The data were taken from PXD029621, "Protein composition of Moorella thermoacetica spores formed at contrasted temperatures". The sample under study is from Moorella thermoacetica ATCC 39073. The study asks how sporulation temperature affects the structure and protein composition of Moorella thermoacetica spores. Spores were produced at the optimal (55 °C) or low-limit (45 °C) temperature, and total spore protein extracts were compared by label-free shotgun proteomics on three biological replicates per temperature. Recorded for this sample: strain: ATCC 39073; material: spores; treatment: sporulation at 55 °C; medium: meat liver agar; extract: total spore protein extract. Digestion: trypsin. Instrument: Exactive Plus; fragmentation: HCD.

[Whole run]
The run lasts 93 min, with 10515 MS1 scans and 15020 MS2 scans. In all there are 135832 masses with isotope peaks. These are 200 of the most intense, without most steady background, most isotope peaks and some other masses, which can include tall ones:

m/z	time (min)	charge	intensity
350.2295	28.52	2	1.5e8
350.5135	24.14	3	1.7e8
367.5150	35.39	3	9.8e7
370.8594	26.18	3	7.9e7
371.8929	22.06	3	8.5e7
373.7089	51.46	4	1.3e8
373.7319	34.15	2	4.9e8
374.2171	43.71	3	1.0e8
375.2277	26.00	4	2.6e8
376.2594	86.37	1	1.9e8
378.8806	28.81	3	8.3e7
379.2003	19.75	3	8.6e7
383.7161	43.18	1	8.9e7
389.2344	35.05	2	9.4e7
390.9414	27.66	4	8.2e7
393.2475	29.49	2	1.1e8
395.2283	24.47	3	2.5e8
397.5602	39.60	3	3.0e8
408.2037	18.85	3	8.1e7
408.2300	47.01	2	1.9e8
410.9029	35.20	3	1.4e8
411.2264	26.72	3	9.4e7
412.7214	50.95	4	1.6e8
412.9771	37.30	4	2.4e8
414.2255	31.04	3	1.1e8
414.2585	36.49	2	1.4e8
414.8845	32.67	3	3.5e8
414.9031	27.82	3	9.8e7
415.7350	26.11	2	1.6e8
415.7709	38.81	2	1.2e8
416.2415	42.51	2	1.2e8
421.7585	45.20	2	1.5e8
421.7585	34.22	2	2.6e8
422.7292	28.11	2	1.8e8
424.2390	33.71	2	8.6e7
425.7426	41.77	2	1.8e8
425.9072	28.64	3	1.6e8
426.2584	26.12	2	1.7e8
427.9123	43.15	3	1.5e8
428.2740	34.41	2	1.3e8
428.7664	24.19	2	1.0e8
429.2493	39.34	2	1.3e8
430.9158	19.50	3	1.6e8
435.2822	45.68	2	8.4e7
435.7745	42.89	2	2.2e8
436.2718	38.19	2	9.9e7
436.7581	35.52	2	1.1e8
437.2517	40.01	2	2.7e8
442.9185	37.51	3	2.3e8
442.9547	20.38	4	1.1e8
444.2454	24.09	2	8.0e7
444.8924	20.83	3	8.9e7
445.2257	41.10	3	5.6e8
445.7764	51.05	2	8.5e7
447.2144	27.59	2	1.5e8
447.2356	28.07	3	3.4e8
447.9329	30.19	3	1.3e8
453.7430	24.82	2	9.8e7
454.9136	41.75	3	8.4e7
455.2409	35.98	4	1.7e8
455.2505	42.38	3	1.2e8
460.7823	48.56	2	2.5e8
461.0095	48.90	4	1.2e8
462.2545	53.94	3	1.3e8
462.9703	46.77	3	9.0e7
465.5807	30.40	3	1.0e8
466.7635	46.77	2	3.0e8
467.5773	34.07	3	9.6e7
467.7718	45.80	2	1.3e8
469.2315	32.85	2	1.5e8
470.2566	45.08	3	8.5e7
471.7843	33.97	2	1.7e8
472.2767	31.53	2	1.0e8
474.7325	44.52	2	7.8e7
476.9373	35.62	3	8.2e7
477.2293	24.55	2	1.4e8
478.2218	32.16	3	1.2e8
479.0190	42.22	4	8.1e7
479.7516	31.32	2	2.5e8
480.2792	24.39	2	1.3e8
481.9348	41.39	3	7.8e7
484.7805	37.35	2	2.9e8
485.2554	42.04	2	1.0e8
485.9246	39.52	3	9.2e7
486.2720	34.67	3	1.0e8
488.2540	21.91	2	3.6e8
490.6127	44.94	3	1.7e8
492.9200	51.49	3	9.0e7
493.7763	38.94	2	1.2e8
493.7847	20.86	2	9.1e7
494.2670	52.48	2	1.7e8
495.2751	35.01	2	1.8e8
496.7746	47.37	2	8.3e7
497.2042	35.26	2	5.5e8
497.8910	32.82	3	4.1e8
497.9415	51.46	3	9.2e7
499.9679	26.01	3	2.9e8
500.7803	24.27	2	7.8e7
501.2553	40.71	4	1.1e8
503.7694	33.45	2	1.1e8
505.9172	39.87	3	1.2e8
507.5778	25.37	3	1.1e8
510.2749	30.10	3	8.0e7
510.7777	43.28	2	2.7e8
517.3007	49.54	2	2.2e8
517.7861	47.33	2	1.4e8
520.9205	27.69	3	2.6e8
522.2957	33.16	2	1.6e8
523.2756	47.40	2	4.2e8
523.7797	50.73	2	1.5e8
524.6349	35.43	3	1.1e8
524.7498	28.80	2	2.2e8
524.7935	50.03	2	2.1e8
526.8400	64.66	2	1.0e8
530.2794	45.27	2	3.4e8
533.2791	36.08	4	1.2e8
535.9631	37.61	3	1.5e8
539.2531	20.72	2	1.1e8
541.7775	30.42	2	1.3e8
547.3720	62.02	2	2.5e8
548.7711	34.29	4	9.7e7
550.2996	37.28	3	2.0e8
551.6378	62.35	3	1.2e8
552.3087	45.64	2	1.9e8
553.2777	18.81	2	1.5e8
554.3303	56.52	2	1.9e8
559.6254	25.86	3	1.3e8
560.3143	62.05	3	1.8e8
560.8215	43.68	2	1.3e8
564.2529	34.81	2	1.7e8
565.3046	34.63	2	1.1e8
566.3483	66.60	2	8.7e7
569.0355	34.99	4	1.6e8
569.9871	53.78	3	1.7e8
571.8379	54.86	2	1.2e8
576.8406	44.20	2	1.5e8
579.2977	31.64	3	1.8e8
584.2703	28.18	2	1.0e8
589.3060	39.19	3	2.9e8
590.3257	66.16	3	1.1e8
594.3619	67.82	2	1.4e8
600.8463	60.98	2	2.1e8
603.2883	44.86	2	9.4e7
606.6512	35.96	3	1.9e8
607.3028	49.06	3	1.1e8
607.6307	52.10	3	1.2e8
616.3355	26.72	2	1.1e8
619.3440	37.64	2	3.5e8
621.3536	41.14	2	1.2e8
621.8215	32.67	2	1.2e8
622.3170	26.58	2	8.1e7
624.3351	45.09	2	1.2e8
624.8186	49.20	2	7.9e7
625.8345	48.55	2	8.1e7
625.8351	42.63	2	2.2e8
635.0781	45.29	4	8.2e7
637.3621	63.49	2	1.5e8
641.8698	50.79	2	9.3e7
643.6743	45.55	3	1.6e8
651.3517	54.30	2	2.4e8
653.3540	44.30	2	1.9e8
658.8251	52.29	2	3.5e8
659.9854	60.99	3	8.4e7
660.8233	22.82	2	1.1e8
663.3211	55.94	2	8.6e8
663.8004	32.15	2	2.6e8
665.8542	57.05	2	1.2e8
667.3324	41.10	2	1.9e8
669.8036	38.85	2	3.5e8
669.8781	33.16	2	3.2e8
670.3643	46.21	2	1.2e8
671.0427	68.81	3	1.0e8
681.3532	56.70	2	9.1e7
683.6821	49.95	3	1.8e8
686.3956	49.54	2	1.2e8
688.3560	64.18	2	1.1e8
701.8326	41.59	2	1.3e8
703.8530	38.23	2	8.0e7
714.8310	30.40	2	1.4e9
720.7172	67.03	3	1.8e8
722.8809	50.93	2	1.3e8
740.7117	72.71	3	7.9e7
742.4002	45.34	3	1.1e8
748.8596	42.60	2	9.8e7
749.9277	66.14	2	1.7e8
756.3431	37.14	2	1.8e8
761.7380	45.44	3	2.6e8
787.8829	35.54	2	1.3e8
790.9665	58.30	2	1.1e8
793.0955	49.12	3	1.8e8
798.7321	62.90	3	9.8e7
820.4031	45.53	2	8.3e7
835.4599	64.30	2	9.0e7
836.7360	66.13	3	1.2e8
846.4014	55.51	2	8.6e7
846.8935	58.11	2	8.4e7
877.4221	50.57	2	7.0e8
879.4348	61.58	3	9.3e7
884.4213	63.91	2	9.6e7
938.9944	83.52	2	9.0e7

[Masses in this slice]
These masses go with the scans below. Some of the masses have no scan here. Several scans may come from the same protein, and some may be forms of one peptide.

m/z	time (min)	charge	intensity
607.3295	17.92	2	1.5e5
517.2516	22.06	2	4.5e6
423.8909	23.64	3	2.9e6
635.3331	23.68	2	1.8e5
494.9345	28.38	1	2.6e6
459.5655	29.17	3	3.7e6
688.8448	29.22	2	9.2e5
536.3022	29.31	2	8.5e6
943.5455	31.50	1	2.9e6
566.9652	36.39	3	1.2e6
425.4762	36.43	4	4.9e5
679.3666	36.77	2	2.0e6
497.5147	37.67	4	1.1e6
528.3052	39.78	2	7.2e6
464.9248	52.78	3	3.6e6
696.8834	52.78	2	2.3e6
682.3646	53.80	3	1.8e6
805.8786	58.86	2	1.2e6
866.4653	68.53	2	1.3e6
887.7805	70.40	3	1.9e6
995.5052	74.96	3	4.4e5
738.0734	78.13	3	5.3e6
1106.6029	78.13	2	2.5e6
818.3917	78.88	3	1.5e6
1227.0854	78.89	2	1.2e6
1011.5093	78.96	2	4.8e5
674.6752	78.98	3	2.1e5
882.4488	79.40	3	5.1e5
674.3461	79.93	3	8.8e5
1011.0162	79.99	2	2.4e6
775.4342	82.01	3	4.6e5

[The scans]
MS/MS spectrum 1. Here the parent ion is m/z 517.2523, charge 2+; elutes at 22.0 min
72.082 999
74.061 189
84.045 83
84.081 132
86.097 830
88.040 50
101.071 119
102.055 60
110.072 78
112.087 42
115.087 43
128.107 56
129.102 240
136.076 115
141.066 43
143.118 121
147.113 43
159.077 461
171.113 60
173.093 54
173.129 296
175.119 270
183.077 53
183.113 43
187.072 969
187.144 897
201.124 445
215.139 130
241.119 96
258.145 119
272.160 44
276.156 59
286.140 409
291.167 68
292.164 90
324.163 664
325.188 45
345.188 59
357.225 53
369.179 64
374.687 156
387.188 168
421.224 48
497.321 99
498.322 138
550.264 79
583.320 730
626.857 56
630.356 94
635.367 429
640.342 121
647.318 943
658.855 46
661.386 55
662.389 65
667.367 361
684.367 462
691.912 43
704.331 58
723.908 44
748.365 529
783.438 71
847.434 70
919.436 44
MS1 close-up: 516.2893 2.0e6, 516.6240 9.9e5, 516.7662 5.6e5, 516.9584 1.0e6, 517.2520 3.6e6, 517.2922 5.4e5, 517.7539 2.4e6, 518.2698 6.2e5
Peptide call: DAVTPEM(+15.99)VR
Estimated probability: 0.99
Assignments: immonium V 72.082; b2 187.072; y5 647.318; y5-CH4SO 583.320; y5++ 324.163; y6 748.365; y6-CH4SO 684.367; a2 159.077; int VT 201.124; b3 286.140; int VT-CO 173.129; y1 175.119; immonium T 74.061; b4 387.188; y6++ 374.687; int AV-CO 143.118; a3 258.145; y5-CH4SO++ 292.164; immonium E-H2O 84.045; y4 550.264; y7-CH4SO 783.438; y7 847.434; b4-H2O 369.179; int AV 171.113; immonium E 102.055; y3-CH4SO 357.225; a1 88.040; y3 421.224; int AVT 272.160; int VT-H2O 183.113; immonium R-NH3 112.087

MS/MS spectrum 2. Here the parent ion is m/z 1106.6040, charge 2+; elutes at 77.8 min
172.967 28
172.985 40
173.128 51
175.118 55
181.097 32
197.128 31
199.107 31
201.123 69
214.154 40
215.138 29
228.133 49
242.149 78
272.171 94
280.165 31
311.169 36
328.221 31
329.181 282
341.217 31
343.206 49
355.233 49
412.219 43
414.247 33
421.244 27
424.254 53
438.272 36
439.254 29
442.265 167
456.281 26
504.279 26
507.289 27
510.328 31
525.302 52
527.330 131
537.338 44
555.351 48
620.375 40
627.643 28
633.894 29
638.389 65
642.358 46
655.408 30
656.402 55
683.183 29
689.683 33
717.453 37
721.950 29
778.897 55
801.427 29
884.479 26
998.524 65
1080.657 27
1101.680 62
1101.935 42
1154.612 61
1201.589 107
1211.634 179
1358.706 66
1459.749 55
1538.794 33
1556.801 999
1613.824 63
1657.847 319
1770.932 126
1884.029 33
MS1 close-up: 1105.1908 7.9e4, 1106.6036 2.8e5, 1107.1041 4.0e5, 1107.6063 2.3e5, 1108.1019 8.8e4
Peptide call: TVQLLTPTFGGVNLEDIAAPR
Estimated probability: 0.99
Assignments: y15 1556.801; y16 1657.847; b3 329.181; y12 1211.634; b4 442.265; y5 527.330; y17 1770.932; y2 272.171; int QL 242.149; b2 201.123; y13 1358.706; b6-H2O 638.389; y9 998.524; y11 1154.612; y15++ 778.897; y14 1459.749; b6 656.402; y1 175.118; b4-H2O 424.254; a2 173.128; int QLL 355.233; y3 343.206; int VQ 228.133; b5 555.351; y6 642.358; b5-H2O 537.338; int QL-CO 214.154; b3-H2O 311.169; y18 1884.029; y4 414.247; y15-H2O 1538.794; int TP-H2O 181.097; int LLT 328.221; int TP 199.107; int VQL 341.217; int LT-H2O 197.128; int LT 215.138; y8 884.479; int QLLT 456.281

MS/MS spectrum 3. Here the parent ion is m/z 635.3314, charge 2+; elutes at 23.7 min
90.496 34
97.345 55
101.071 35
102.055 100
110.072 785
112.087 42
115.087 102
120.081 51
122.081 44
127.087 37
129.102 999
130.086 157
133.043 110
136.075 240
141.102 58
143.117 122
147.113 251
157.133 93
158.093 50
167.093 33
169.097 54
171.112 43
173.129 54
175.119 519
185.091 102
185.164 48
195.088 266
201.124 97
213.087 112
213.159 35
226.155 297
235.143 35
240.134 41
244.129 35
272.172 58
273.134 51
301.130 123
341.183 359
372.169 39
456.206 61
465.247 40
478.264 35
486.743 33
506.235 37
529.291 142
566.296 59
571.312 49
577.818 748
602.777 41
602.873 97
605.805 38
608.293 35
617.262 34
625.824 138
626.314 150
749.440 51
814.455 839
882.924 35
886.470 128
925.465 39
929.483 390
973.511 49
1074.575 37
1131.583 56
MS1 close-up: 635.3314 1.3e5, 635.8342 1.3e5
Peptide call: DPKDPEWVKR
Estimated probability: 0.95
Assignments: y6 814.455; y9++ 577.818; y1 175.119; y7 929.483; b3 341.183; y8++ 529.291; b2 213.087; a2 185.091; immonium E 102.055; b4 456.206; y1-NH3 158.093; immonium R-NH3 112.087; y7++ 465.247

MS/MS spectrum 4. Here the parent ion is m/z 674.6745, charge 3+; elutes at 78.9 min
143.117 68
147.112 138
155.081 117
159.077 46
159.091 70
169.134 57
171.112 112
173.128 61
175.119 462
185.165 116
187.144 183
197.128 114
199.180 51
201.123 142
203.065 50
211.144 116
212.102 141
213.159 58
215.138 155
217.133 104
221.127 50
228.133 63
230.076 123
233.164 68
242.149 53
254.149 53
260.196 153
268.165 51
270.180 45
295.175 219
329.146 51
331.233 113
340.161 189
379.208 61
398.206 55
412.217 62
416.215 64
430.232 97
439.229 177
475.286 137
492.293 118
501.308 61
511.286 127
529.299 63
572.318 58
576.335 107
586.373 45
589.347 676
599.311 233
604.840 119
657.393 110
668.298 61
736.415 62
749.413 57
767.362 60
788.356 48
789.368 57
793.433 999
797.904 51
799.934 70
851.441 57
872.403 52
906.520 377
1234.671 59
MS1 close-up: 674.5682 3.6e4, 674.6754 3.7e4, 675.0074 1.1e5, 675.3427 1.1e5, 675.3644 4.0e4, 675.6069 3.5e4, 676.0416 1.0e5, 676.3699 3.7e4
Peptide call: SDFPNQVN(+0.98)NVLGFPGIFR
Estimated probability: 0.50
Alternative assignments: SDFPNQVNN(+0.98)VLGFPGIFR (0.40)
Assignments (best match): y7 793.433; y5 589.347; y1 175.119; y8 906.520; y5++ 295.175; int PNQ 340.161; int PNQV 439.229; y4 492.293; y6 736.415; int PNQVN(+0.98)N 668.298; y11 1234.671; y5-NH3 572.318; int PGI 268.165; int VN(+0.98)N 329.146; b2 203.065; b7 788.356; int VLG 270.180

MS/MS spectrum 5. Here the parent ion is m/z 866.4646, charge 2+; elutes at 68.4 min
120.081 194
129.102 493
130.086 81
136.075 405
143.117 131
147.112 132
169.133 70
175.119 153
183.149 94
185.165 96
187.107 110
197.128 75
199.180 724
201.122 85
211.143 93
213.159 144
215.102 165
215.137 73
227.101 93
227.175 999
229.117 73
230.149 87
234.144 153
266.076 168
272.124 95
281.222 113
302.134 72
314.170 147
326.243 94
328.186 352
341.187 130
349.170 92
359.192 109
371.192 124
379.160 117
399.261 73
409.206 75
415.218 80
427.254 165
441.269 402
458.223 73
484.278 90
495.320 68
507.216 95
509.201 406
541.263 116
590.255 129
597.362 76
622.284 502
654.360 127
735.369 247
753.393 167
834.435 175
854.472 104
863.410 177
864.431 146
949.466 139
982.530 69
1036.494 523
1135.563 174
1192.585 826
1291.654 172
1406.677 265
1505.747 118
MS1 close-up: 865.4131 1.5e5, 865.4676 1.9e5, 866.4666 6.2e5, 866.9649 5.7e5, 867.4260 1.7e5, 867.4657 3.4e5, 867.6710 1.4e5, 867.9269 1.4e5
Peptide call: LLVDVGVSDVILC(+57.02)DSK
Estimated probability: 0.99
Assignments: b2 227.175; y11 1192.585; a2 199.180; y9 1036.494; y5 622.284; y1-H2O 129.102; y4 509.201; b4 441.269; int LVD 328.186; y13 1406.677; y6 735.369; y7 834.435; y10 1135.563; y12 1291.654; int VD 215.102; int LVDV 427.254; y2 234.144; int VDV 314.170; int LV 213.159; y8 949.466; y1 147.112; int VDVG 371.192; y14 1505.747; int VS 187.107; int LV-CO 185.165; int DVG 272.124; b3 326.243; y3 349.170; y1-NH3 130.086; int SDVI 415.218; b6 597.362; int VSD 302.134

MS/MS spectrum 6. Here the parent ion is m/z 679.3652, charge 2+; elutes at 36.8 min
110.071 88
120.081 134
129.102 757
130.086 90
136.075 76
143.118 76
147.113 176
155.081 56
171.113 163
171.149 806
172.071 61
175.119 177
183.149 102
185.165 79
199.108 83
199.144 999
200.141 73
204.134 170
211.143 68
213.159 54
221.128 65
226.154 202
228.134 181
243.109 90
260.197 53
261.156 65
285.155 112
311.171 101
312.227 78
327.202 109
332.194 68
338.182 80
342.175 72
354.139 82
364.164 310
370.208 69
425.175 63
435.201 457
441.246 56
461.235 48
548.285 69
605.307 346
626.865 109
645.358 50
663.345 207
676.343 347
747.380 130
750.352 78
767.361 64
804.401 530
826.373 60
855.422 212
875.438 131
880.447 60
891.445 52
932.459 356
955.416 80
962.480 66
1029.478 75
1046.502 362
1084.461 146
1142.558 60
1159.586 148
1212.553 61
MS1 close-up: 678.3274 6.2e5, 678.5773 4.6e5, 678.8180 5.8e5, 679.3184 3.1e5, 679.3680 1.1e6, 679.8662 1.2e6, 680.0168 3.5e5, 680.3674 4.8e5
Peptide call: VVINGAGAAGIAC(+57.02)GK
Estimated probability: 0.99
Assignments: b2 199.144; a2 171.149; y1-H2O 129.102; y9 804.401; y4 435.201; y12 1046.502; y11 932.459; y7 676.343; y6 605.307; y3 364.164; int IN 228.134; y1 147.113; y2 204.134; int GI 171.113; y13 1159.586; y10 875.438; y8 747.380; int ING 285.155; int VIN 327.202; int NGA 243.109; y1-NH3 130.086; int VI-CO 185.165; b3 312.227; int GI-CO 143.118; y12-NH3 1029.478; int IN-CO 200.141; y5 548.285; int NG 172.071; y13-NH3 1142.558; int VI 213.159

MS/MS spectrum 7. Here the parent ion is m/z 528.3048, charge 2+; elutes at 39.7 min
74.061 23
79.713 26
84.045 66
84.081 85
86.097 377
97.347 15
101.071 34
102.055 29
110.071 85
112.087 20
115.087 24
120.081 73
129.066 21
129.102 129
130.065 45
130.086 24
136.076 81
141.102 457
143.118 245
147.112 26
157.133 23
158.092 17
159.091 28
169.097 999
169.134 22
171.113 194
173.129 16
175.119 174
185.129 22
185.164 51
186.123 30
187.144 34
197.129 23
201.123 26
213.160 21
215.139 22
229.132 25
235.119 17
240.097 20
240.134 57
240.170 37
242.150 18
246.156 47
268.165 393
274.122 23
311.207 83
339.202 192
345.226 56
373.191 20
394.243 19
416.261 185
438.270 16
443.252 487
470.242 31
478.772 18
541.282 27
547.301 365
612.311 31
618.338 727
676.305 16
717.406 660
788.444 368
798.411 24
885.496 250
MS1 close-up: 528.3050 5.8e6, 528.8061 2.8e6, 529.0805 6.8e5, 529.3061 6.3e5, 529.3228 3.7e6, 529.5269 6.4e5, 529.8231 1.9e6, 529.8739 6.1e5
Peptide call: VAPAVAMAVAR
Estimated probability: 0.99
Assignments: int AP 169.097; y6 618.338; y7 717.406; y9++ 443.252; int AP-CO 141.102; b3 268.165; y8 788.444; y5 547.301; y9 885.496; a2 143.118; b2 171.113; b4 339.202; y4 416.261; y1 175.119; a4 311.207; int APA 240.134; y3 345.226; y2 246.156; a3 240.170; int PAVAM 470.242; int PAVAMA 541.282; y2-NH3 229.132; int AMA 274.122; int AVAM 373.191; immonium R-NH3 112.087; y10++ 478.772; int AVA 242.150; y1-NH3 158.092; b5 438.270

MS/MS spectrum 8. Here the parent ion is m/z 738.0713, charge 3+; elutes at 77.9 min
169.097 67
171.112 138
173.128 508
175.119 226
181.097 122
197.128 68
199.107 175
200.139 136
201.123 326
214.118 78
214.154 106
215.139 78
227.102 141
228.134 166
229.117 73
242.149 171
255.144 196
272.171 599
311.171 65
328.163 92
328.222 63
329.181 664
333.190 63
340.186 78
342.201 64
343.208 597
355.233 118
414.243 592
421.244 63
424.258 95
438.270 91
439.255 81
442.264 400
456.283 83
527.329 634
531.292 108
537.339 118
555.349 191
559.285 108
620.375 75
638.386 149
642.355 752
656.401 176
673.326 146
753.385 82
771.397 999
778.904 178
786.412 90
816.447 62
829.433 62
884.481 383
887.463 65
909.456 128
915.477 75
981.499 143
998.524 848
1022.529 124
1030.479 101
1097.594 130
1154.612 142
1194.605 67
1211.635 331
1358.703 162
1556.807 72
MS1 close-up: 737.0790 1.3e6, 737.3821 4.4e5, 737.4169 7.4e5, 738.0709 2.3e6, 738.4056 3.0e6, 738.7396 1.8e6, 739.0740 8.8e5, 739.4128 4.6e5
Same neutral mass as scan 2, in a different charge state and at about the same time. Recurring here: scan 2's y6, y8, y9, y11, y12, y13, y15 and y15++.
Peptide call: TVQLLTPTFGGVNLEDIAAPR
Estimated probability: 0.99
Assignments: y7 771.397; y9 998.524; y6 642.355; b3 329.181; y5 527.329; y2 272.171; y3 343.208; y4 414.243; a2 173.128; b4 442.264; y8 884.481; y12 1211.635; b2 201.123; y1 175.119; y2-NH3 255.144; b5 555.349; y15++ 778.904; b6 656.401; int TP 199.107; int QL 242.149; int VQ 228.134; y13 1358.703; b6-H2O 638.386; y9-NH3 981.499; y11 1154.612; int TP-CO 171.112; int VQ-CO 200.139; y10 1097.594; int TP-H2O 181.097; int QLL 355.233; b5-H2O 537.339; int PTFGGV 559.285; int QL-CO 214.154; b4-H2O 424.258; int GGVN 328.163; int QLLT 456.283; y7-H2O 753.385; int LT 215.139; int VN 214.118; int DI 229.117; y15 1556.807; int LT-H2O 197.128; int AP 169.097; y12-NH3 1194.605; b3-H2O 311.171; int LLT 328.222; y16++ 829.433

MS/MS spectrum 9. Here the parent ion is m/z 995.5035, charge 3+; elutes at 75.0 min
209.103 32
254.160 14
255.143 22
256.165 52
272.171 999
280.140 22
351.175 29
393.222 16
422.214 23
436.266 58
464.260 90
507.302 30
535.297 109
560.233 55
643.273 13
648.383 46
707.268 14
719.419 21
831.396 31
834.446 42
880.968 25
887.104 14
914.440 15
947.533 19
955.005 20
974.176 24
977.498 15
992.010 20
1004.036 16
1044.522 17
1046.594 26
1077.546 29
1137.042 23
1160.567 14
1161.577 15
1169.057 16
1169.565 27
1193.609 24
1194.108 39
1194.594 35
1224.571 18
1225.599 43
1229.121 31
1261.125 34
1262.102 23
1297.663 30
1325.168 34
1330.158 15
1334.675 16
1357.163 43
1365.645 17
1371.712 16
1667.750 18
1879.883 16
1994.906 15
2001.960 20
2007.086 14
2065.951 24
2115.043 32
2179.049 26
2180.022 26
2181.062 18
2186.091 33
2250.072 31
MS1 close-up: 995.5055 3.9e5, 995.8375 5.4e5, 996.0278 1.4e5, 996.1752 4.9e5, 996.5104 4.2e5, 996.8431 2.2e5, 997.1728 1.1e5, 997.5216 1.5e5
Peptide call: IAAAHALADLVGDRLSADFVM(+15.99)PEAFDPR
Estimated probability: 0.90
Assignments: y2 272.171; b6 535.297; b5 464.260; a5 436.266; int PEAFD 560.233; b3 256.165; b7 648.383; y22++ 1225.599; b26++ 1357.163; b9 834.446; y22-CH4SO++ M+1 1194.108; y23++ 1261.125; int AH 209.103; y7 831.396; y23-CH4SO++ 1229.121; a6 507.302; b21++ 1077.546; int AAAH 351.175; y21++ M+1 1169.565; b11 1046.594; b18++ 880.968; y22-CH4SO++ 1193.609; y2-NH3 255.143; int AAH 280.140; b8 719.419; b10 947.533; y10 1224.571; y21++ 1169.057; int AHAL 393.222; b20++ 1004.036; y8-CH4SO 914.440; y10-CH4SO M+1 1161.577; y10-CH4SO 1160.567; y2-H2O 254.160

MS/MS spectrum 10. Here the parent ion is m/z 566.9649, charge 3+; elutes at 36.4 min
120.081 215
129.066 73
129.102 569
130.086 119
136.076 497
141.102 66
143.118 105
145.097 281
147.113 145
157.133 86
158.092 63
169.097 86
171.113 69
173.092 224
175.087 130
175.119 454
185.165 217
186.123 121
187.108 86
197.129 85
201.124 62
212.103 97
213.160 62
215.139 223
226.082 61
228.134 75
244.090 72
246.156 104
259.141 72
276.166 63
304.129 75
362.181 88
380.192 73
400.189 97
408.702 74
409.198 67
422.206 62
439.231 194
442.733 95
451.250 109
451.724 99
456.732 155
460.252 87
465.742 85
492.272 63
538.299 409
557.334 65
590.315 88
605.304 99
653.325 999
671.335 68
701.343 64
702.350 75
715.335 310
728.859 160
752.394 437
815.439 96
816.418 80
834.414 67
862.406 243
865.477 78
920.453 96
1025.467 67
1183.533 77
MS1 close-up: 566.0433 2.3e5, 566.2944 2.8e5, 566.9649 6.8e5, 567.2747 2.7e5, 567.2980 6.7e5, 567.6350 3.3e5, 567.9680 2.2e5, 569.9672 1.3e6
Peptide call: EIHKDPNLVDVYTR
Estimated probability: 0.99
Assignments: y5 653.325; immonium Y 136.076; y1 175.119; y6 752.394; y4 538.299; a2 215.139; int LV-CO 185.165; y3 439.231; b5-H2O 605.304; int PN 212.103; b3-H2O 362.181; b8-NH3++ 465.742; y7 865.477; int NL 228.134; b6-H2O 702.350; b7-H2O++ 408.702; b3 380.192; y2-NH3 259.141; b7-NH3++ 409.198; b7 834.414; y1-NH3 158.092; y2 276.166; int LV 213.160; y3-NH3 422.206

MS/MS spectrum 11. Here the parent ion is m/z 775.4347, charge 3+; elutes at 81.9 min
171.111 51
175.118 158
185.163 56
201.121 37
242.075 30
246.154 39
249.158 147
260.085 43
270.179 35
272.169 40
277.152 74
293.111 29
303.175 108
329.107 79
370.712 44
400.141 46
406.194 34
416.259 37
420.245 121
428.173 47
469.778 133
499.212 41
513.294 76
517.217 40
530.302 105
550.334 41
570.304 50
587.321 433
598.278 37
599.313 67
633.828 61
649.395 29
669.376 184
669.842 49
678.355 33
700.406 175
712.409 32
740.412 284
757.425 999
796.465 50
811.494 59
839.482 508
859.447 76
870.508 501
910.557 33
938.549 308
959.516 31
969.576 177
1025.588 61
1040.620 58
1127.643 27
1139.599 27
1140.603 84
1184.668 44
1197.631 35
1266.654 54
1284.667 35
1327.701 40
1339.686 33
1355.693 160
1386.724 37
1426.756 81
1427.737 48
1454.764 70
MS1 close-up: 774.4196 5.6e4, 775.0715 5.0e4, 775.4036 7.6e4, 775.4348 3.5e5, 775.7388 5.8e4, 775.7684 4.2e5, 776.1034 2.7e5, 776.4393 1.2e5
Peptide call: RWNLVAVVSDGSAVLGLGNIGAR
Estimated probability: 0.99
Assignments: y8 757.425; b7 839.482; y9 870.508; y6 587.321; b8 938.549; b6 740.412; b5 669.376; y10 969.576; y7 700.406; b13 1355.693; y1 175.118; b8++ 469.778; b7++ 420.245; y3 303.175; y5 530.302; b10 1140.603; b9++ 513.294; b14 1454.764; b11++ 599.313; b9 1025.588; b12-H2O++ 633.828; y11 1040.620; b12-H2O 1266.654; int VA 171.111; b4 570.304; b13-NH3++ 669.842; b6++ 370.712; y13 1184.668; int SDG 260.085; a13 1327.701; y2 246.154; y4 416.259; y15 1386.724; b11 1197.631; int VAV 270.179; b12 1284.667; a8 910.557; b13++ 678.355; int SDG-H2O 242.075; y12 1127.643
Probable co-eluting peptide: IYEVTPGHSSLEDVFVYLVR (3+), giving b2 277.152; b3 406.194; y4 550.334; y5 649.395; y6 796.465; y9 1139.599

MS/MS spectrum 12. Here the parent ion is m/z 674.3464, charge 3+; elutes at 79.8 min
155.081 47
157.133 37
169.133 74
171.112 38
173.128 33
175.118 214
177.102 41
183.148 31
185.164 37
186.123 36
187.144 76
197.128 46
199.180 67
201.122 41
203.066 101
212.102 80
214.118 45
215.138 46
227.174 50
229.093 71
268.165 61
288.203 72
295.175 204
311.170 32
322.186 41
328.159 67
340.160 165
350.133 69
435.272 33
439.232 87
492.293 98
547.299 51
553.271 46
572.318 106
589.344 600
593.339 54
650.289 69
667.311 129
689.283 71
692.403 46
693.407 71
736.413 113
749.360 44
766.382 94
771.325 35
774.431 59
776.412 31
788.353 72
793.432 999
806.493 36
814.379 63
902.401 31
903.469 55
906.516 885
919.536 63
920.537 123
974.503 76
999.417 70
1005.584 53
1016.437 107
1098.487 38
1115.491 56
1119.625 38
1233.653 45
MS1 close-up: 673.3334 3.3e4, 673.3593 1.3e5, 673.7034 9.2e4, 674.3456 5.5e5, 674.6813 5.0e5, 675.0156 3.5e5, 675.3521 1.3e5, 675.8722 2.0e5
Peptide call: SDFPNQVNNVLGFPGIFR
Estimated probability: 0.99
Assignments: y7 793.432; y8 906.516; y5 589.344; y1 175.118; y5++ 295.175; int PNQ 340.160; int PNQVNN 667.311; y6 736.413; b9 1016.437; y5-NH3 572.318; b2 203.066; y4 492.293; int PNQV 439.232; int PN 212.102; b7 788.353; int NN 229.093; b6 689.283; b9-NH3 999.417; b3 350.133; int VNN 328.159; int PGI 268.165; y9 1005.584; int PG 155.081; int PNQVN 553.271; int VN 214.118; y2 322.186; b10-NH3 1098.487; y10 1119.625; int LG 171.112; int VN-CO 186.123; b7-NH3 771.325; y3 435.272; b8 902.401; y7-NH3 776.412

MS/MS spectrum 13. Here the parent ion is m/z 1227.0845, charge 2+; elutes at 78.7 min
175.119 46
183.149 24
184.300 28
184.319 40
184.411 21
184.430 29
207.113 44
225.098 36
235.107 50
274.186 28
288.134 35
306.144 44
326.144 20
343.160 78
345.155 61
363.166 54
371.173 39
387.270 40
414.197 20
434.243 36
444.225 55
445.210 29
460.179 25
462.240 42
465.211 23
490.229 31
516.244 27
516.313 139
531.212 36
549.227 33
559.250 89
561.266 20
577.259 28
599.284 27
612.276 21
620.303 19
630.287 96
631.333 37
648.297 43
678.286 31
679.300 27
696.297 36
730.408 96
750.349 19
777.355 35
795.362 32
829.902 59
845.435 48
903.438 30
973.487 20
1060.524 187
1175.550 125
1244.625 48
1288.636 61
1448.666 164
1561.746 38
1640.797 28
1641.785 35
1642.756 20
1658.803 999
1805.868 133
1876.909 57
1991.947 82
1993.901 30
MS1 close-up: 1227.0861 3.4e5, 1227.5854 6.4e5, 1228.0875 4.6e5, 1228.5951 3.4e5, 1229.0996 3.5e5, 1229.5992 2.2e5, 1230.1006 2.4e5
Peptide call: SFAGVDAFPIC(+57.02)IDSQDVDEIVR
Estimated probability: 0.99
Assignments: y14 1658.803; y9 1060.524; y12 1448.666; y4 516.313; y15 1805.868; y10 1175.550; b7-H2O 630.287; y6 730.408; b6-H2O 559.250; y17 1991.947; int QDV 343.160; b4-H2O 345.155; y11 1288.636; y14++ 829.902; y16 1876.909; b5-H2O 444.225; b4 363.166; b2 235.107; y7 845.435; y1 175.119; b3 306.144; a2 207.113; b7 648.297; y3 387.270; int PIC(+57.02) 371.173; y13 1561.746; b8-H2O 777.355; b3-H2O 288.134; y14-NH3 1641.785; b8 795.362; y15++ 903.438; y14-H2O 1640.797; y2 274.186; b6 577.259; int PIC(+57.02)ID 599.284; y8 973.487; a7 620.303

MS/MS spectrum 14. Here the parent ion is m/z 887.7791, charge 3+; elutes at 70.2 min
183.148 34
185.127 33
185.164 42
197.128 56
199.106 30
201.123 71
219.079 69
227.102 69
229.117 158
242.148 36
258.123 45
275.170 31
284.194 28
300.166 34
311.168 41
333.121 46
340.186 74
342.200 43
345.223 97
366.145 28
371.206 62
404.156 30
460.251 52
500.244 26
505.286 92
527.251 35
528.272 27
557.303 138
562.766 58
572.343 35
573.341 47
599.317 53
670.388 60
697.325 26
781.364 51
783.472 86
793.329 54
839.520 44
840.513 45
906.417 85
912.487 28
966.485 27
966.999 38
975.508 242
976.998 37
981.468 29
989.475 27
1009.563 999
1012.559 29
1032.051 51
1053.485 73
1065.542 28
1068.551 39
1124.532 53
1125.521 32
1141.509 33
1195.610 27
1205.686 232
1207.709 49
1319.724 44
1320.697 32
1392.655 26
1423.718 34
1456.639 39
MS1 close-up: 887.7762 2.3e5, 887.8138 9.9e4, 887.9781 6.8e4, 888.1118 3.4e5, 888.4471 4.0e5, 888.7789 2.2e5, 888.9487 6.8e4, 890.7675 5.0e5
Peptide call: SM(+15.99)DKDSILFAM(+15.99)ANPVPEILPDVAR
Estimated probability: 0.99
Assignments: y9 1009.563; y11 1205.686; y5 557.303; y3 345.223; y9++ 505.286; y7 783.472; b8 906.417; int PEI 340.186; b9 1053.485; int SI 201.123; int PE 227.102; int AM(+15.99) 219.079; y6 670.388; b10++ 562.766; int PV 197.128; b7 793.329; b10 1124.532; y4 460.251; int M(+15.99)AN 333.121; y12 1319.724; int NPV 311.168; b13 1456.639; b9++ 527.251; int PE-CO 199.106; int AM(+15.99)AN 404.156; int FAM(+15.99) 366.145

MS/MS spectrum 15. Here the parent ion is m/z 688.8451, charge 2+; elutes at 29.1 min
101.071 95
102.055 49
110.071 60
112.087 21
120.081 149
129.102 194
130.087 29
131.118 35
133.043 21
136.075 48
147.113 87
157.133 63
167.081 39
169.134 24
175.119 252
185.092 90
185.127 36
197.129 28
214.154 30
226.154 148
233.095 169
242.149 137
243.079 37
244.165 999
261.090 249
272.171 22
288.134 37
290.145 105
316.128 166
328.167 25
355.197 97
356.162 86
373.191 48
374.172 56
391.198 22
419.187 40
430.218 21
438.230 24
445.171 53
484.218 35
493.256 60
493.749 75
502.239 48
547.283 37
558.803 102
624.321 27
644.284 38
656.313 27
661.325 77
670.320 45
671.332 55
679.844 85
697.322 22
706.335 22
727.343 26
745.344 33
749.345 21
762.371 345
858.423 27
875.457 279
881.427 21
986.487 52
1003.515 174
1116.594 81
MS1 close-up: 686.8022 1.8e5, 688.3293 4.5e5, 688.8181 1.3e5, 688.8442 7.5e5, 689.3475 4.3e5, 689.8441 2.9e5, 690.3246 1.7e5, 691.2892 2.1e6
Peptide call: EMLQITNKEDR
Estimated probability: 0.99
Assignments: y6 762.371; y7 875.457; y1 175.119; b2 261.090; y8 1003.515; a2 233.095; int LQ 242.149; y2 290.145; y9++ 558.803; immonium Q 101.071; b3-H2O 356.162; p-H2O++ 679.844; y9 1116.594; y5 661.325; y8-NH3++ 493.749; y8-H2O++ 493.256; b3 374.172; y8-NH3 986.487; a1 102.055; int MLQ 373.191; y3 419.187; y4 547.283; b2-H2O 243.079; b4-H2O 484.218; y6-NH3 745.344; int LQ-CO 214.154; y7-NH3 858.423; y10++ 624.321; y7++ 438.230; immonium R-NH3 112.087

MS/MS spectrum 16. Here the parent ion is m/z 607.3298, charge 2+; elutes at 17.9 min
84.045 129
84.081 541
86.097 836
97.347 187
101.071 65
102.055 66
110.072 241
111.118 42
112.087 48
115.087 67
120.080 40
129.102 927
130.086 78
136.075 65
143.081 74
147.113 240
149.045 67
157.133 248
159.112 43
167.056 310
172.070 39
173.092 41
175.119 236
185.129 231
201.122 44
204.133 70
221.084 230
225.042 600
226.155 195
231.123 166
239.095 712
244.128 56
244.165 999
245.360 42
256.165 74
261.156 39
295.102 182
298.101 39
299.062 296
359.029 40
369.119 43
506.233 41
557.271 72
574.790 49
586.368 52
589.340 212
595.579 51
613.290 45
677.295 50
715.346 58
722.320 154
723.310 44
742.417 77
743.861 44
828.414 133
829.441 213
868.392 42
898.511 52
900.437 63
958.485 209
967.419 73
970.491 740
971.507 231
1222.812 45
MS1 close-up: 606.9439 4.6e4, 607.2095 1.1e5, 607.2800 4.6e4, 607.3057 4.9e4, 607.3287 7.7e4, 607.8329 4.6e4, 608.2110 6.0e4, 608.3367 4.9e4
Peptide call: AAIESGVARDPK
Estimated probability: 0.99
Assignments: y2 244.165; y1-H2O 129.102; immonium L/I 86.097; b10 970.491; immonium K-NH3 84.081; y1 147.113; y8 829.441; y9 958.485; y2-H2O 226.155; immonium E-H2O 84.045; y1-NH3 130.086; y7 742.417; b2 143.081; b3 256.165; a2 115.087; immonium E 102.055; int SGV 244.128; immonium R-NH3 112.087

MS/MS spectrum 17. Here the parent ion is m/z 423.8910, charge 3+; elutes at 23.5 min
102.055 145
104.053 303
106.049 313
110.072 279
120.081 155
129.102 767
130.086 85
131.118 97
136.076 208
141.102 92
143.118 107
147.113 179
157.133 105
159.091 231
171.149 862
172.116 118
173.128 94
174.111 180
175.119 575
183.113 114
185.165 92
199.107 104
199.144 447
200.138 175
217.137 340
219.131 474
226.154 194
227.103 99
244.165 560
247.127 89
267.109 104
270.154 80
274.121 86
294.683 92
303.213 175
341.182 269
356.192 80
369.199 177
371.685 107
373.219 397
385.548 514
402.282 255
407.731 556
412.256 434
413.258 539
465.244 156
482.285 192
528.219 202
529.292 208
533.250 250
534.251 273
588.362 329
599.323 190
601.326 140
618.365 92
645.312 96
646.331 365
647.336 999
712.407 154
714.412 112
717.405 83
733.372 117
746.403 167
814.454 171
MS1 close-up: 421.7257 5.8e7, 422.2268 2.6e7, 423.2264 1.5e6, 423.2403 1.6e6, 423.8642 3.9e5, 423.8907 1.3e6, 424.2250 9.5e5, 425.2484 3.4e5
The same neutral mass as scan 3, at another charge and at about the same time. Shared peaks include that scan's b3, y1, y6, y7++ and y8++.
Peptide call: DPKDPEWVKR
Estimated probability: 0.99
Assignments: y1 175.119; y6++ 407.731; y9+++ 385.548; y4 588.362; b3 341.182; y3 402.282; immonium W 159.091; y8++ 529.292; y2 303.213; y6 814.454; y7++ 465.244; immonium E 102.055; y4++ 294.683; y5 717.405

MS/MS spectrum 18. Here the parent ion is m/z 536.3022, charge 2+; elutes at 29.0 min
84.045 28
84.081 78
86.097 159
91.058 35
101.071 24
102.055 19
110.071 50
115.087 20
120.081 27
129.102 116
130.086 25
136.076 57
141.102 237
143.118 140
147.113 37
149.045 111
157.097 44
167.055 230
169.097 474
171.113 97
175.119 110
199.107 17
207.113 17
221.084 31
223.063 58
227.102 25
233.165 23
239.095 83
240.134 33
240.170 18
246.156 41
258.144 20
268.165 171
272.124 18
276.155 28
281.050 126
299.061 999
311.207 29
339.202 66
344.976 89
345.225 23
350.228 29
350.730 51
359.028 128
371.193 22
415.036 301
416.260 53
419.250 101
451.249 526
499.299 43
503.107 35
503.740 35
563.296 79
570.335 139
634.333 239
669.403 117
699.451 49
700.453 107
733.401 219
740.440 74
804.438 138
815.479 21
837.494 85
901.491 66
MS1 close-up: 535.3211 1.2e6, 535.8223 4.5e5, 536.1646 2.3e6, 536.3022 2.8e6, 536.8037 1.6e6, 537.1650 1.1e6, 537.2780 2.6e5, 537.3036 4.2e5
Relative to scan 7, the neutral mass is about 15.99 Da heavier. Shared peaks include that scan's b2, b3, b4, y1, y2, y3 and y4. Shifted by that mass: that scan's y5 to 563.296, y6 to 634.333, y7 to 733.401, y8 to 804.438, y9 to 901.491.
Peptide call: VAPAVAM(+15.99)AVAR
Estimated probability: 0.99
Assignments: y9++ 451.249; y6 634.333; y7 733.401; b3 268.165; a2 143.118; y6-CH4SO 570.335; y8 804.438; y7-CH4SO 669.403; y1 175.119; y9-CH4SO++ 419.250; b2 171.113; y9-CH4SO 837.494; y5 563.296; y8-CH4SO 740.440; b4 339.202; y9 901.491; y4 416.260; y5-CH4SO 499.299; y2 246.156; int APA 240.134; a4 311.207; y3 345.225; a3 240.170

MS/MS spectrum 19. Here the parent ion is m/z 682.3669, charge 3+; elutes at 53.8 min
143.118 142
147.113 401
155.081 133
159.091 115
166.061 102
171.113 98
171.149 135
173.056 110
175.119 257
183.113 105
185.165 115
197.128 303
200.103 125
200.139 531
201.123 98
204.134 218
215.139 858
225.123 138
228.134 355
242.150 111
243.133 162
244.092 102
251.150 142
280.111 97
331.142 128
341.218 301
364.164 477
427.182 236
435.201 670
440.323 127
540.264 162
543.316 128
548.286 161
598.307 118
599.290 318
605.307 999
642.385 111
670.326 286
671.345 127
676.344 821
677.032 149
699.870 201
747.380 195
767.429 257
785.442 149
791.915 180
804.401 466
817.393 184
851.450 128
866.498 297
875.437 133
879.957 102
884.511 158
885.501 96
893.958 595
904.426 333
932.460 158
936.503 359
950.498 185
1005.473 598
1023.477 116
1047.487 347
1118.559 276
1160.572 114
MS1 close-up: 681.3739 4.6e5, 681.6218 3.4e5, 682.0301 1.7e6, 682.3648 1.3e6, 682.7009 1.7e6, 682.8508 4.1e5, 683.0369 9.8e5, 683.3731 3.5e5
Peptide call: ELSDLKVVIN(+0.98)GAGAAGIAC(+57.02)GK with an M+1 precursor
Estimated probability: 0.90
Assignments: y6 605.307; a2 215.139; y7 676.344; y4 435.201; y3 364.164; y9 804.401; y1 147.113; y12 1047.487; b8-H2O 866.498; b7-H2O 767.429; b4-H2O 427.182; y2 204.134; y8 747.380; b2 243.133; b5-H2O 540.264; y5 548.286; b8 884.511; y11 932.460; b7 785.442; int GI-CO 143.118; b2-H2O 225.123; y10 875.437; int LKVV 440.323; y15-NH3++ 671.345; int AGA 200.103; y13 1160.572; int AGI 242.150; int N(+0.98)G 173.056; int LS-H2O 183.113; int N(+0.98)GA 244.092; int GI 171.113; int LS 201.123

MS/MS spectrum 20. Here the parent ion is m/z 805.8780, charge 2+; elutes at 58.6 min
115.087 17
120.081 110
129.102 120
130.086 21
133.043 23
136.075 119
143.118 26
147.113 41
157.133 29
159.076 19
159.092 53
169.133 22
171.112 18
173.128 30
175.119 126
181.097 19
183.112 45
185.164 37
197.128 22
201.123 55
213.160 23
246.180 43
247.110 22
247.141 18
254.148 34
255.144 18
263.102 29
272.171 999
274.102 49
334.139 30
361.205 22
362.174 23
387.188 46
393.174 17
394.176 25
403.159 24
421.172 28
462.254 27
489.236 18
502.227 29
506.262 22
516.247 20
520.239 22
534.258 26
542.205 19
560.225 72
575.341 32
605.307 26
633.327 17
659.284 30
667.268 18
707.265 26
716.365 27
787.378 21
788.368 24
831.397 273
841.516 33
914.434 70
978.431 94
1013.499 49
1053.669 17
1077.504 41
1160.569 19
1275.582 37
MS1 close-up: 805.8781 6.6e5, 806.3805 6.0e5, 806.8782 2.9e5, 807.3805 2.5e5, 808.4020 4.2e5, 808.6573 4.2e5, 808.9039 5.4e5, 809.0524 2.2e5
Peptide call: LSADFVM(+15.99)PEAFDPR
Estimated probability: 0.99
Assignments: y2 272.171; y7 831.397; y1 175.119; immonium F 120.081; y8 978.431; y8-CH4SO 914.434; b2 201.123; y9-CH4SO 1013.499; int SAD 274.102; b4 387.188; b2-H2O 183.112; b10 1077.504; b12-CH4SO 1275.582; b3-H2O 254.148; a2 173.128; int ADF 334.139; int DF 263.102; int SADF 421.172; b7-CH4SO 716.365; b5 534.258; y5 605.307; int FVM(+15.99) 394.176; int DFV 362.174; int VM(+15.99) 247.110; a5 506.262; b5-H2O 516.247; int SA 159.076; y10-CH4SO 1160.569; y2-NH3 255.144; b6 633.327

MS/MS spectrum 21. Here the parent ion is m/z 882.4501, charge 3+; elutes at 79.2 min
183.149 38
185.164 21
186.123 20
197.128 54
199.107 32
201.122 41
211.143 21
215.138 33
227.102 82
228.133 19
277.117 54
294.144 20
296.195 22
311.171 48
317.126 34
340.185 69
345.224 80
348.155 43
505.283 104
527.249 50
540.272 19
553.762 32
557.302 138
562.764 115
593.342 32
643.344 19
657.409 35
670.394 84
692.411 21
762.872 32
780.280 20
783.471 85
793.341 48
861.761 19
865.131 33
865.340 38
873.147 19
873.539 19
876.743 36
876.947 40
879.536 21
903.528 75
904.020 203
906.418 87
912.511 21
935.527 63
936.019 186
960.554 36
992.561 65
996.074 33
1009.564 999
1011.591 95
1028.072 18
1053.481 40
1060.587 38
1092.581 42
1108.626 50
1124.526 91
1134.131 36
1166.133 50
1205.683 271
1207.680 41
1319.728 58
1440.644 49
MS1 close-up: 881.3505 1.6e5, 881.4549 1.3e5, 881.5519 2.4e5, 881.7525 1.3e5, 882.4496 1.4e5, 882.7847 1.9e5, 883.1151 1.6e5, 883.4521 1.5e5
Against scan 14, the neutral mass is about 15.99 Da lighter. Recurring here: that scan's b10++, y3, y5, y7, y9, y9++, y11 and y12. Moved by the same mass: that scan's b13 to 1440.644.
Peptide call: SM(+15.99)DKDSILFAMANPVPEILPDVAR
Estimated probability: 0.99
Assignments: y9 1009.564; y11 1205.683; y5 557.302; b10++ 562.764; y9++ 505.283; b10 1124.526; b8 906.418; y7 783.471; int PE 227.102; y3 345.224; int PEI 340.185; y12 1319.728; int PV 197.128; b9++ 527.249; y10 1108.626; b13 1440.644; int NPV 311.171; b7 793.341; int SI 201.122; b9 1053.481; int LP-CO 183.149; int MAN 317.126; b10-H2O++ 553.762; int PE-CO 199.107; y8 912.511; int LP 211.143; y5-NH3 540.272

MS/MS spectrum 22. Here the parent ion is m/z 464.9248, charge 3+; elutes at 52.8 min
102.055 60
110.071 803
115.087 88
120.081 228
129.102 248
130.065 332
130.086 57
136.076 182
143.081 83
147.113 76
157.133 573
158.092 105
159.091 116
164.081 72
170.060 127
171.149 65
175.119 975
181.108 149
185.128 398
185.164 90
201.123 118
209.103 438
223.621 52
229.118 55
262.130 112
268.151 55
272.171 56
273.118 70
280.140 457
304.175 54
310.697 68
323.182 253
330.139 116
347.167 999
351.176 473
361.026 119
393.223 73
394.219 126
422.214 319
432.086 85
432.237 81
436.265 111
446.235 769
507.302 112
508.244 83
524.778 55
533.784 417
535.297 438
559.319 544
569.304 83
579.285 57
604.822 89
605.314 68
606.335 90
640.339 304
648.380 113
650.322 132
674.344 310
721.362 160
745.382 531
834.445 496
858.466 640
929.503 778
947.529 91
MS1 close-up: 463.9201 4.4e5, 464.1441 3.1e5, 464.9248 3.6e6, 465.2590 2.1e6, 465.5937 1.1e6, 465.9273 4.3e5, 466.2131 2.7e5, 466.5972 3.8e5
Compared with scan 9, the neutral mass is about 1591.74 Da lighter. Shared peaks include that scan's b6, b7, b9 and b10.
Peptide call: IAAAHALADLVGDR
Estimated probability: 0.99
Assignments: y3 347.167; y1 175.119; immonium H 110.071; y9 929.503; y4 446.235; y8 858.466; a2 157.133; y5 559.319; y7 745.382; b9 834.445; int AAAH 351.176; int AAH 280.140; b6 535.297; int AH 209.103; y10++ 533.784; b2 185.128; y6 674.344; y13++ 640.339; int AH-CO 181.108; int DL-CO 201.123; y3-NH3 330.139; b7 648.380; a6 507.302; y1-NH3 158.092; b10 947.529; y12++ 604.822; int AA-CO 115.087; int AA 143.081; y11++ 569.304; int AHAL 393.223; y2-NH3 273.118; b6++ 268.151; int DL 229.118; y10-H2O++ 524.778; y4++ 223.621

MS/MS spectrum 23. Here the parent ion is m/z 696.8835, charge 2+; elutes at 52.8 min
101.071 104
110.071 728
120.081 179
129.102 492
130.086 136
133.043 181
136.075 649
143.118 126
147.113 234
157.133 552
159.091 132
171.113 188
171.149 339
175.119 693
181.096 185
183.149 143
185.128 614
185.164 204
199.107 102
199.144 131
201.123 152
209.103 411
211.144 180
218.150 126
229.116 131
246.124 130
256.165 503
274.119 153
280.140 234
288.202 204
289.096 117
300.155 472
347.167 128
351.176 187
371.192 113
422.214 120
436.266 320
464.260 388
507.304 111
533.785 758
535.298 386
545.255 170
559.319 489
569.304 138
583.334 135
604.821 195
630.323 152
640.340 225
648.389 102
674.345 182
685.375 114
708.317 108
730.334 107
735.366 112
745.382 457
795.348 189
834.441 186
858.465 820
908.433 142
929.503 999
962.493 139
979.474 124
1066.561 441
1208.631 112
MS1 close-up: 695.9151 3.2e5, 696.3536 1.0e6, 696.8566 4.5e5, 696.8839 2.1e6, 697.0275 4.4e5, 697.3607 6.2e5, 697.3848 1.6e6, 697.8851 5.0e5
Same neutral mass as scan 22, at another charge and at about the same time. Shared peaks include that scan's y6, y7, y8, y9, y10++, y11++, y12++ and y13++.
Peptide call: IAAAHALADLVGDR
Estimated probability: 0.99
Assignments: y9 929.503; y8 858.465; y10++ 533.785; immonium H 110.071; y1 175.119; b2 185.128; a2 157.133; b3 256.165; y5 559.319; int LAD 300.155; y7 745.382; y10 1066.561; int AH 209.103; b5 464.260; b6 535.298; a5 436.266; int AAH 280.140; y13++ 640.340; y12++ 604.821; int AAAH 351.176; b9 834.441; y6 674.345; int DL-CO 201.123; y11++ 569.304; int DL 229.116; y3 347.167; int ALAD 371.192; y12 1208.631; a6 507.304

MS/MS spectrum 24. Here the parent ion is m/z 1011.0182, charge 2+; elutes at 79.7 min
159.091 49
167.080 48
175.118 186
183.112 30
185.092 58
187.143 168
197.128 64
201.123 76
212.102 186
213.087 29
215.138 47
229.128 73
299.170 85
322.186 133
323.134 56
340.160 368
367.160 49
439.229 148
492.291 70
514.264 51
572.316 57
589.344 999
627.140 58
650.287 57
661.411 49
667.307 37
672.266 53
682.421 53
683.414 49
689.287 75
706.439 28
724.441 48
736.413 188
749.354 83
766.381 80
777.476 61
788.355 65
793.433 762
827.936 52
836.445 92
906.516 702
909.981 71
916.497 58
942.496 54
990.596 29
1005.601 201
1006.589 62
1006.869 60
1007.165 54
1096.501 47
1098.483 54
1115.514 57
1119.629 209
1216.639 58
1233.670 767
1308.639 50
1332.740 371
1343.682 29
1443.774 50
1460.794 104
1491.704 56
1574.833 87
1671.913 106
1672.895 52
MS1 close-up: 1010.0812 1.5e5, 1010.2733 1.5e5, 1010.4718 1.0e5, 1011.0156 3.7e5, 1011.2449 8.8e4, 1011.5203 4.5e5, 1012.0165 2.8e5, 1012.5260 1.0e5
The same neutral mass as scan 12, in a different charge state and at about the same time. The peaks in common include that scan's y1, y2, y4, y5, y6, y7, y8 and y10.
Peptide call: SDFPNQVNNVLGFPGIFR
Estimated probability: 0.99
Assignments: y5 589.344; y11 1233.670; y7 793.433; y8 906.516; y12 1332.740; int PNQ 340.160; y10 1119.629; y6 736.413; y1 175.118; int PN 212.102; int PNQV 439.229; y2 322.186; y13 1460.794; y15++ 836.445; y14 1574.833; b6 689.287; y16++ 909.981; y4 492.291; b7 788.355; y11-NH3 1216.639; y5-NH3 572.316; b10 1115.514; b10-NH3 1098.483; b6-NH3 672.266; y15-NH3++ 827.936; y13-NH3 1443.774

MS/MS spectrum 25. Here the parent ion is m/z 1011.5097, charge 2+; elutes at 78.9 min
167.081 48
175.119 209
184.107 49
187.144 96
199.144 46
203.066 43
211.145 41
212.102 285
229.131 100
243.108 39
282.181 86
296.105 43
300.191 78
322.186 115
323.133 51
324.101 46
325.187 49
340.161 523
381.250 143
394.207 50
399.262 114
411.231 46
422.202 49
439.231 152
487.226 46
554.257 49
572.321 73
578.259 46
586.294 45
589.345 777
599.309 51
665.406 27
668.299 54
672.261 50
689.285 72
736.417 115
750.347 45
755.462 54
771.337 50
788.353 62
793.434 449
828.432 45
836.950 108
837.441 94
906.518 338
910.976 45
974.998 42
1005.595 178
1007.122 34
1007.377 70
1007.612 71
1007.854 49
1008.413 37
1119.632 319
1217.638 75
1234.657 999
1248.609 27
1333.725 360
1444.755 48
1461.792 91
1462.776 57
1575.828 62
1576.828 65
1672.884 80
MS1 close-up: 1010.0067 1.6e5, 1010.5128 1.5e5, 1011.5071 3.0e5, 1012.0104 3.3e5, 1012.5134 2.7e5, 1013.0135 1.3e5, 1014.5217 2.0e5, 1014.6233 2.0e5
Against scan 24, this peptide measures about 0.98 Da heavier. Shared peaks include scan 24's b7, y1, y2, y5, y6, y7, y8 and y10. Shifted by that mass, divided by the ion's charge: that scan's y11 to 1234.657, y12 to 1333.725, y13 to 1461.792, y14 to 1575.828, y15++ to 836.950.
Peptide call: SDFPNQVN(+0.98)NVLGFPGIFR
Estimated probability: 0.98
Assignments: y11 1234.657; y5 589.345; int PNQ 340.161; y7 793.434; y12 1333.725; y8 906.518; y10 1119.632; int PN 212.102; y1 175.119; y9 1005.595; int PNQV 439.231; y2 322.186; y6 736.417; y15++ 836.950; y13 1461.792; y15 1672.884; y11-NH3 1217.638; y5-NH3 572.321; b6 689.285; y14 M+1 1576.828; b7 788.353; y14 1575.828; int PNQVN(+0.98)N 668.299; b6-NH3 672.261; b7-NH3 771.337; int PNQVN(+0.98) 554.257; int PN-CO 184.107; y13-NH3 1444.755; int FPNQ 487.226; y15-NH3++ 828.432; b2 203.066; int NQ 243.108

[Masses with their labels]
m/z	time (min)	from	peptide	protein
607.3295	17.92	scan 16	AAIESGVARDPK	Malate dehydrogenase (Oxaloacetate decarboxylating) (Q2RLF4)
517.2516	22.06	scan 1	DAVTPEM(+15.99)VR	Malate dehydrogenase (Oxaloacetate decarboxylating) (Q2RLF4)
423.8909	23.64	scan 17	DPKDPEWVKR	Malate dehydrogenase (Oxaloacetate decarboxylating) (Q2RLF4)
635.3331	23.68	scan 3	DPKDPEWVKR	Malate dehydrogenase (Oxaloacetate decarboxylating) (Q2RLF4)
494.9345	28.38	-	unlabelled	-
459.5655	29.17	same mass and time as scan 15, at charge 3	EMLQITNKEDR	Malate dehydrogenase (Oxaloacetate decarboxylating) (Q2RLF4)
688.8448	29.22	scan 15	EMLQITNKEDR	Malate dehydrogenase (Oxaloacetate decarboxylating) (Q2RLF4)
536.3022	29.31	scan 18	VAPAVAM(+15.99)AVAR	Malate dehydrogenase (Oxaloacetate decarboxylating) (Q2RLF4)
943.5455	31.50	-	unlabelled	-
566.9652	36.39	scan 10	EIHKDPNLVDVYTR	Malate dehydrogenase (Oxaloacetate decarboxylating) (Q2RLF4)
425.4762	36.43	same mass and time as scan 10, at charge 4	EIHKDPNLVDVYTR	Malate dehydrogenase (Oxaloacetate decarboxylating) (Q2RLF4)
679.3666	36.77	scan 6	VVINGAGAAGIAC(+57.02)GK	Malate dehydrogenase (Oxaloacetate decarboxylating) (Q2RLF4)
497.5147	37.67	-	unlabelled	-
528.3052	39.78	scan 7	VAPAVAMAVAR	Malate dehydrogenase (Oxaloacetate decarboxylating) (Q2RLF4)
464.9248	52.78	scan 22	IAAAHALADLVGDR	Malate dehydrogenase (Oxaloacetate decarboxylating) (Q2RLF4)
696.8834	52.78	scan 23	IAAAHALADLVGDR	Malate dehydrogenase (Oxaloacetate decarboxylating) (Q2RLF4)
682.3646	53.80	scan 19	ELSDLKVVIN(+0.98)GAGAAGIAC(+57.02)GK with an M+1 precursor	Malate dehydrogenase (Oxaloacetate decarboxylating) (Q2RLF4)
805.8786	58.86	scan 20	LSADFVM(+15.99)PEAFDPR	Malate dehydrogenase (Oxaloacetate decarboxylating) (Q2RLF4)
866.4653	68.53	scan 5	LLVDVGVSDVILC(+57.02)DSK	Malate dehydrogenase (Oxaloacetate decarboxylating) (Q2RLF4)
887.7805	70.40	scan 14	SM(+15.99)DKDSILFAM(+15.99)ANPVPEILPDVAR	Malate dehydrogenase (Oxaloacetate decarboxylating) (Q2RLF4)
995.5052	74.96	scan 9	IAAAHALADLVGDRLSADFVM(+15.99)PEAFDPR	Malate dehydrogenase (Oxaloacetate decarboxylating) (Q2RLF4)
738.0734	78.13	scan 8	TVQLLTPTFGGVNLEDIAAPR	Malate dehydrogenase (Oxaloacetate decarboxylating) (Q2RLF4)
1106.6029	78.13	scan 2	TVQLLTPTFGGVNLEDIAAPR	Malate dehydrogenase (Oxaloacetate decarboxylating) (Q2RLF4)
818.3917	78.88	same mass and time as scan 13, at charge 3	SFAGVDAFPIC(+57.02)IDSQDVDEIVR	Malate dehydrogenase (Oxaloacetate decarboxylating) (Q2RLF4)
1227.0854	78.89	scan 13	SFAGVDAFPIC(+57.02)IDSQDVDEIVR	Malate dehydrogenase (Oxaloacetate decarboxylating) (Q2RLF4)
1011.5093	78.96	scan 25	SDFPNQVN(+0.98)NVLGFPGIFR	Malate dehydrogenase (Oxaloacetate decarboxylating) (Q2RLF4)
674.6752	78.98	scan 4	SDFPNQVN(+0.98)NVLGFPGIFR (uncertain)	Malate dehydrogenase (Oxaloacetate decarboxylating) (Q2RLF4)
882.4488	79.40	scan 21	SM(+15.99)DKDSILFAMANPVPEILPDVAR	Malate dehydrogenase (Oxaloacetate decarboxylating) (Q2RLF4)
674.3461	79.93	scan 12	SDFPNQVNNVLGFPGIFR	Malate dehydrogenase (Oxaloacetate decarboxylating) (Q2RLF4)
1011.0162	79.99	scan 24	SDFPNQVNNVLGFPGIFR	Malate dehydrogenase (Oxaloacetate decarboxylating) (Q2RLF4)
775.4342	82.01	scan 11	RWNLVAVVSDGSAVLGLGNIGAR	Malate dehydrogenase (Oxaloacetate decarboxylating) (Q2RLF4)

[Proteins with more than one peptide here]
- Scans 1, 2, 3, 4, 5, 6, 7, 8, 9, 10, 11, 12, 13, 14, 15, 16, 17, 18, 19, 20, 21, 22, 23, 24 and 25: 17 peptides of Malate dehydrogenase (Oxaloacetate decarboxylating) (Moth_0401, Q2RLF4). These scans cover residues 46-82, 97-139, 181-217, 233-243, 264-296, 308-325 and 341-398 of its 407 residues.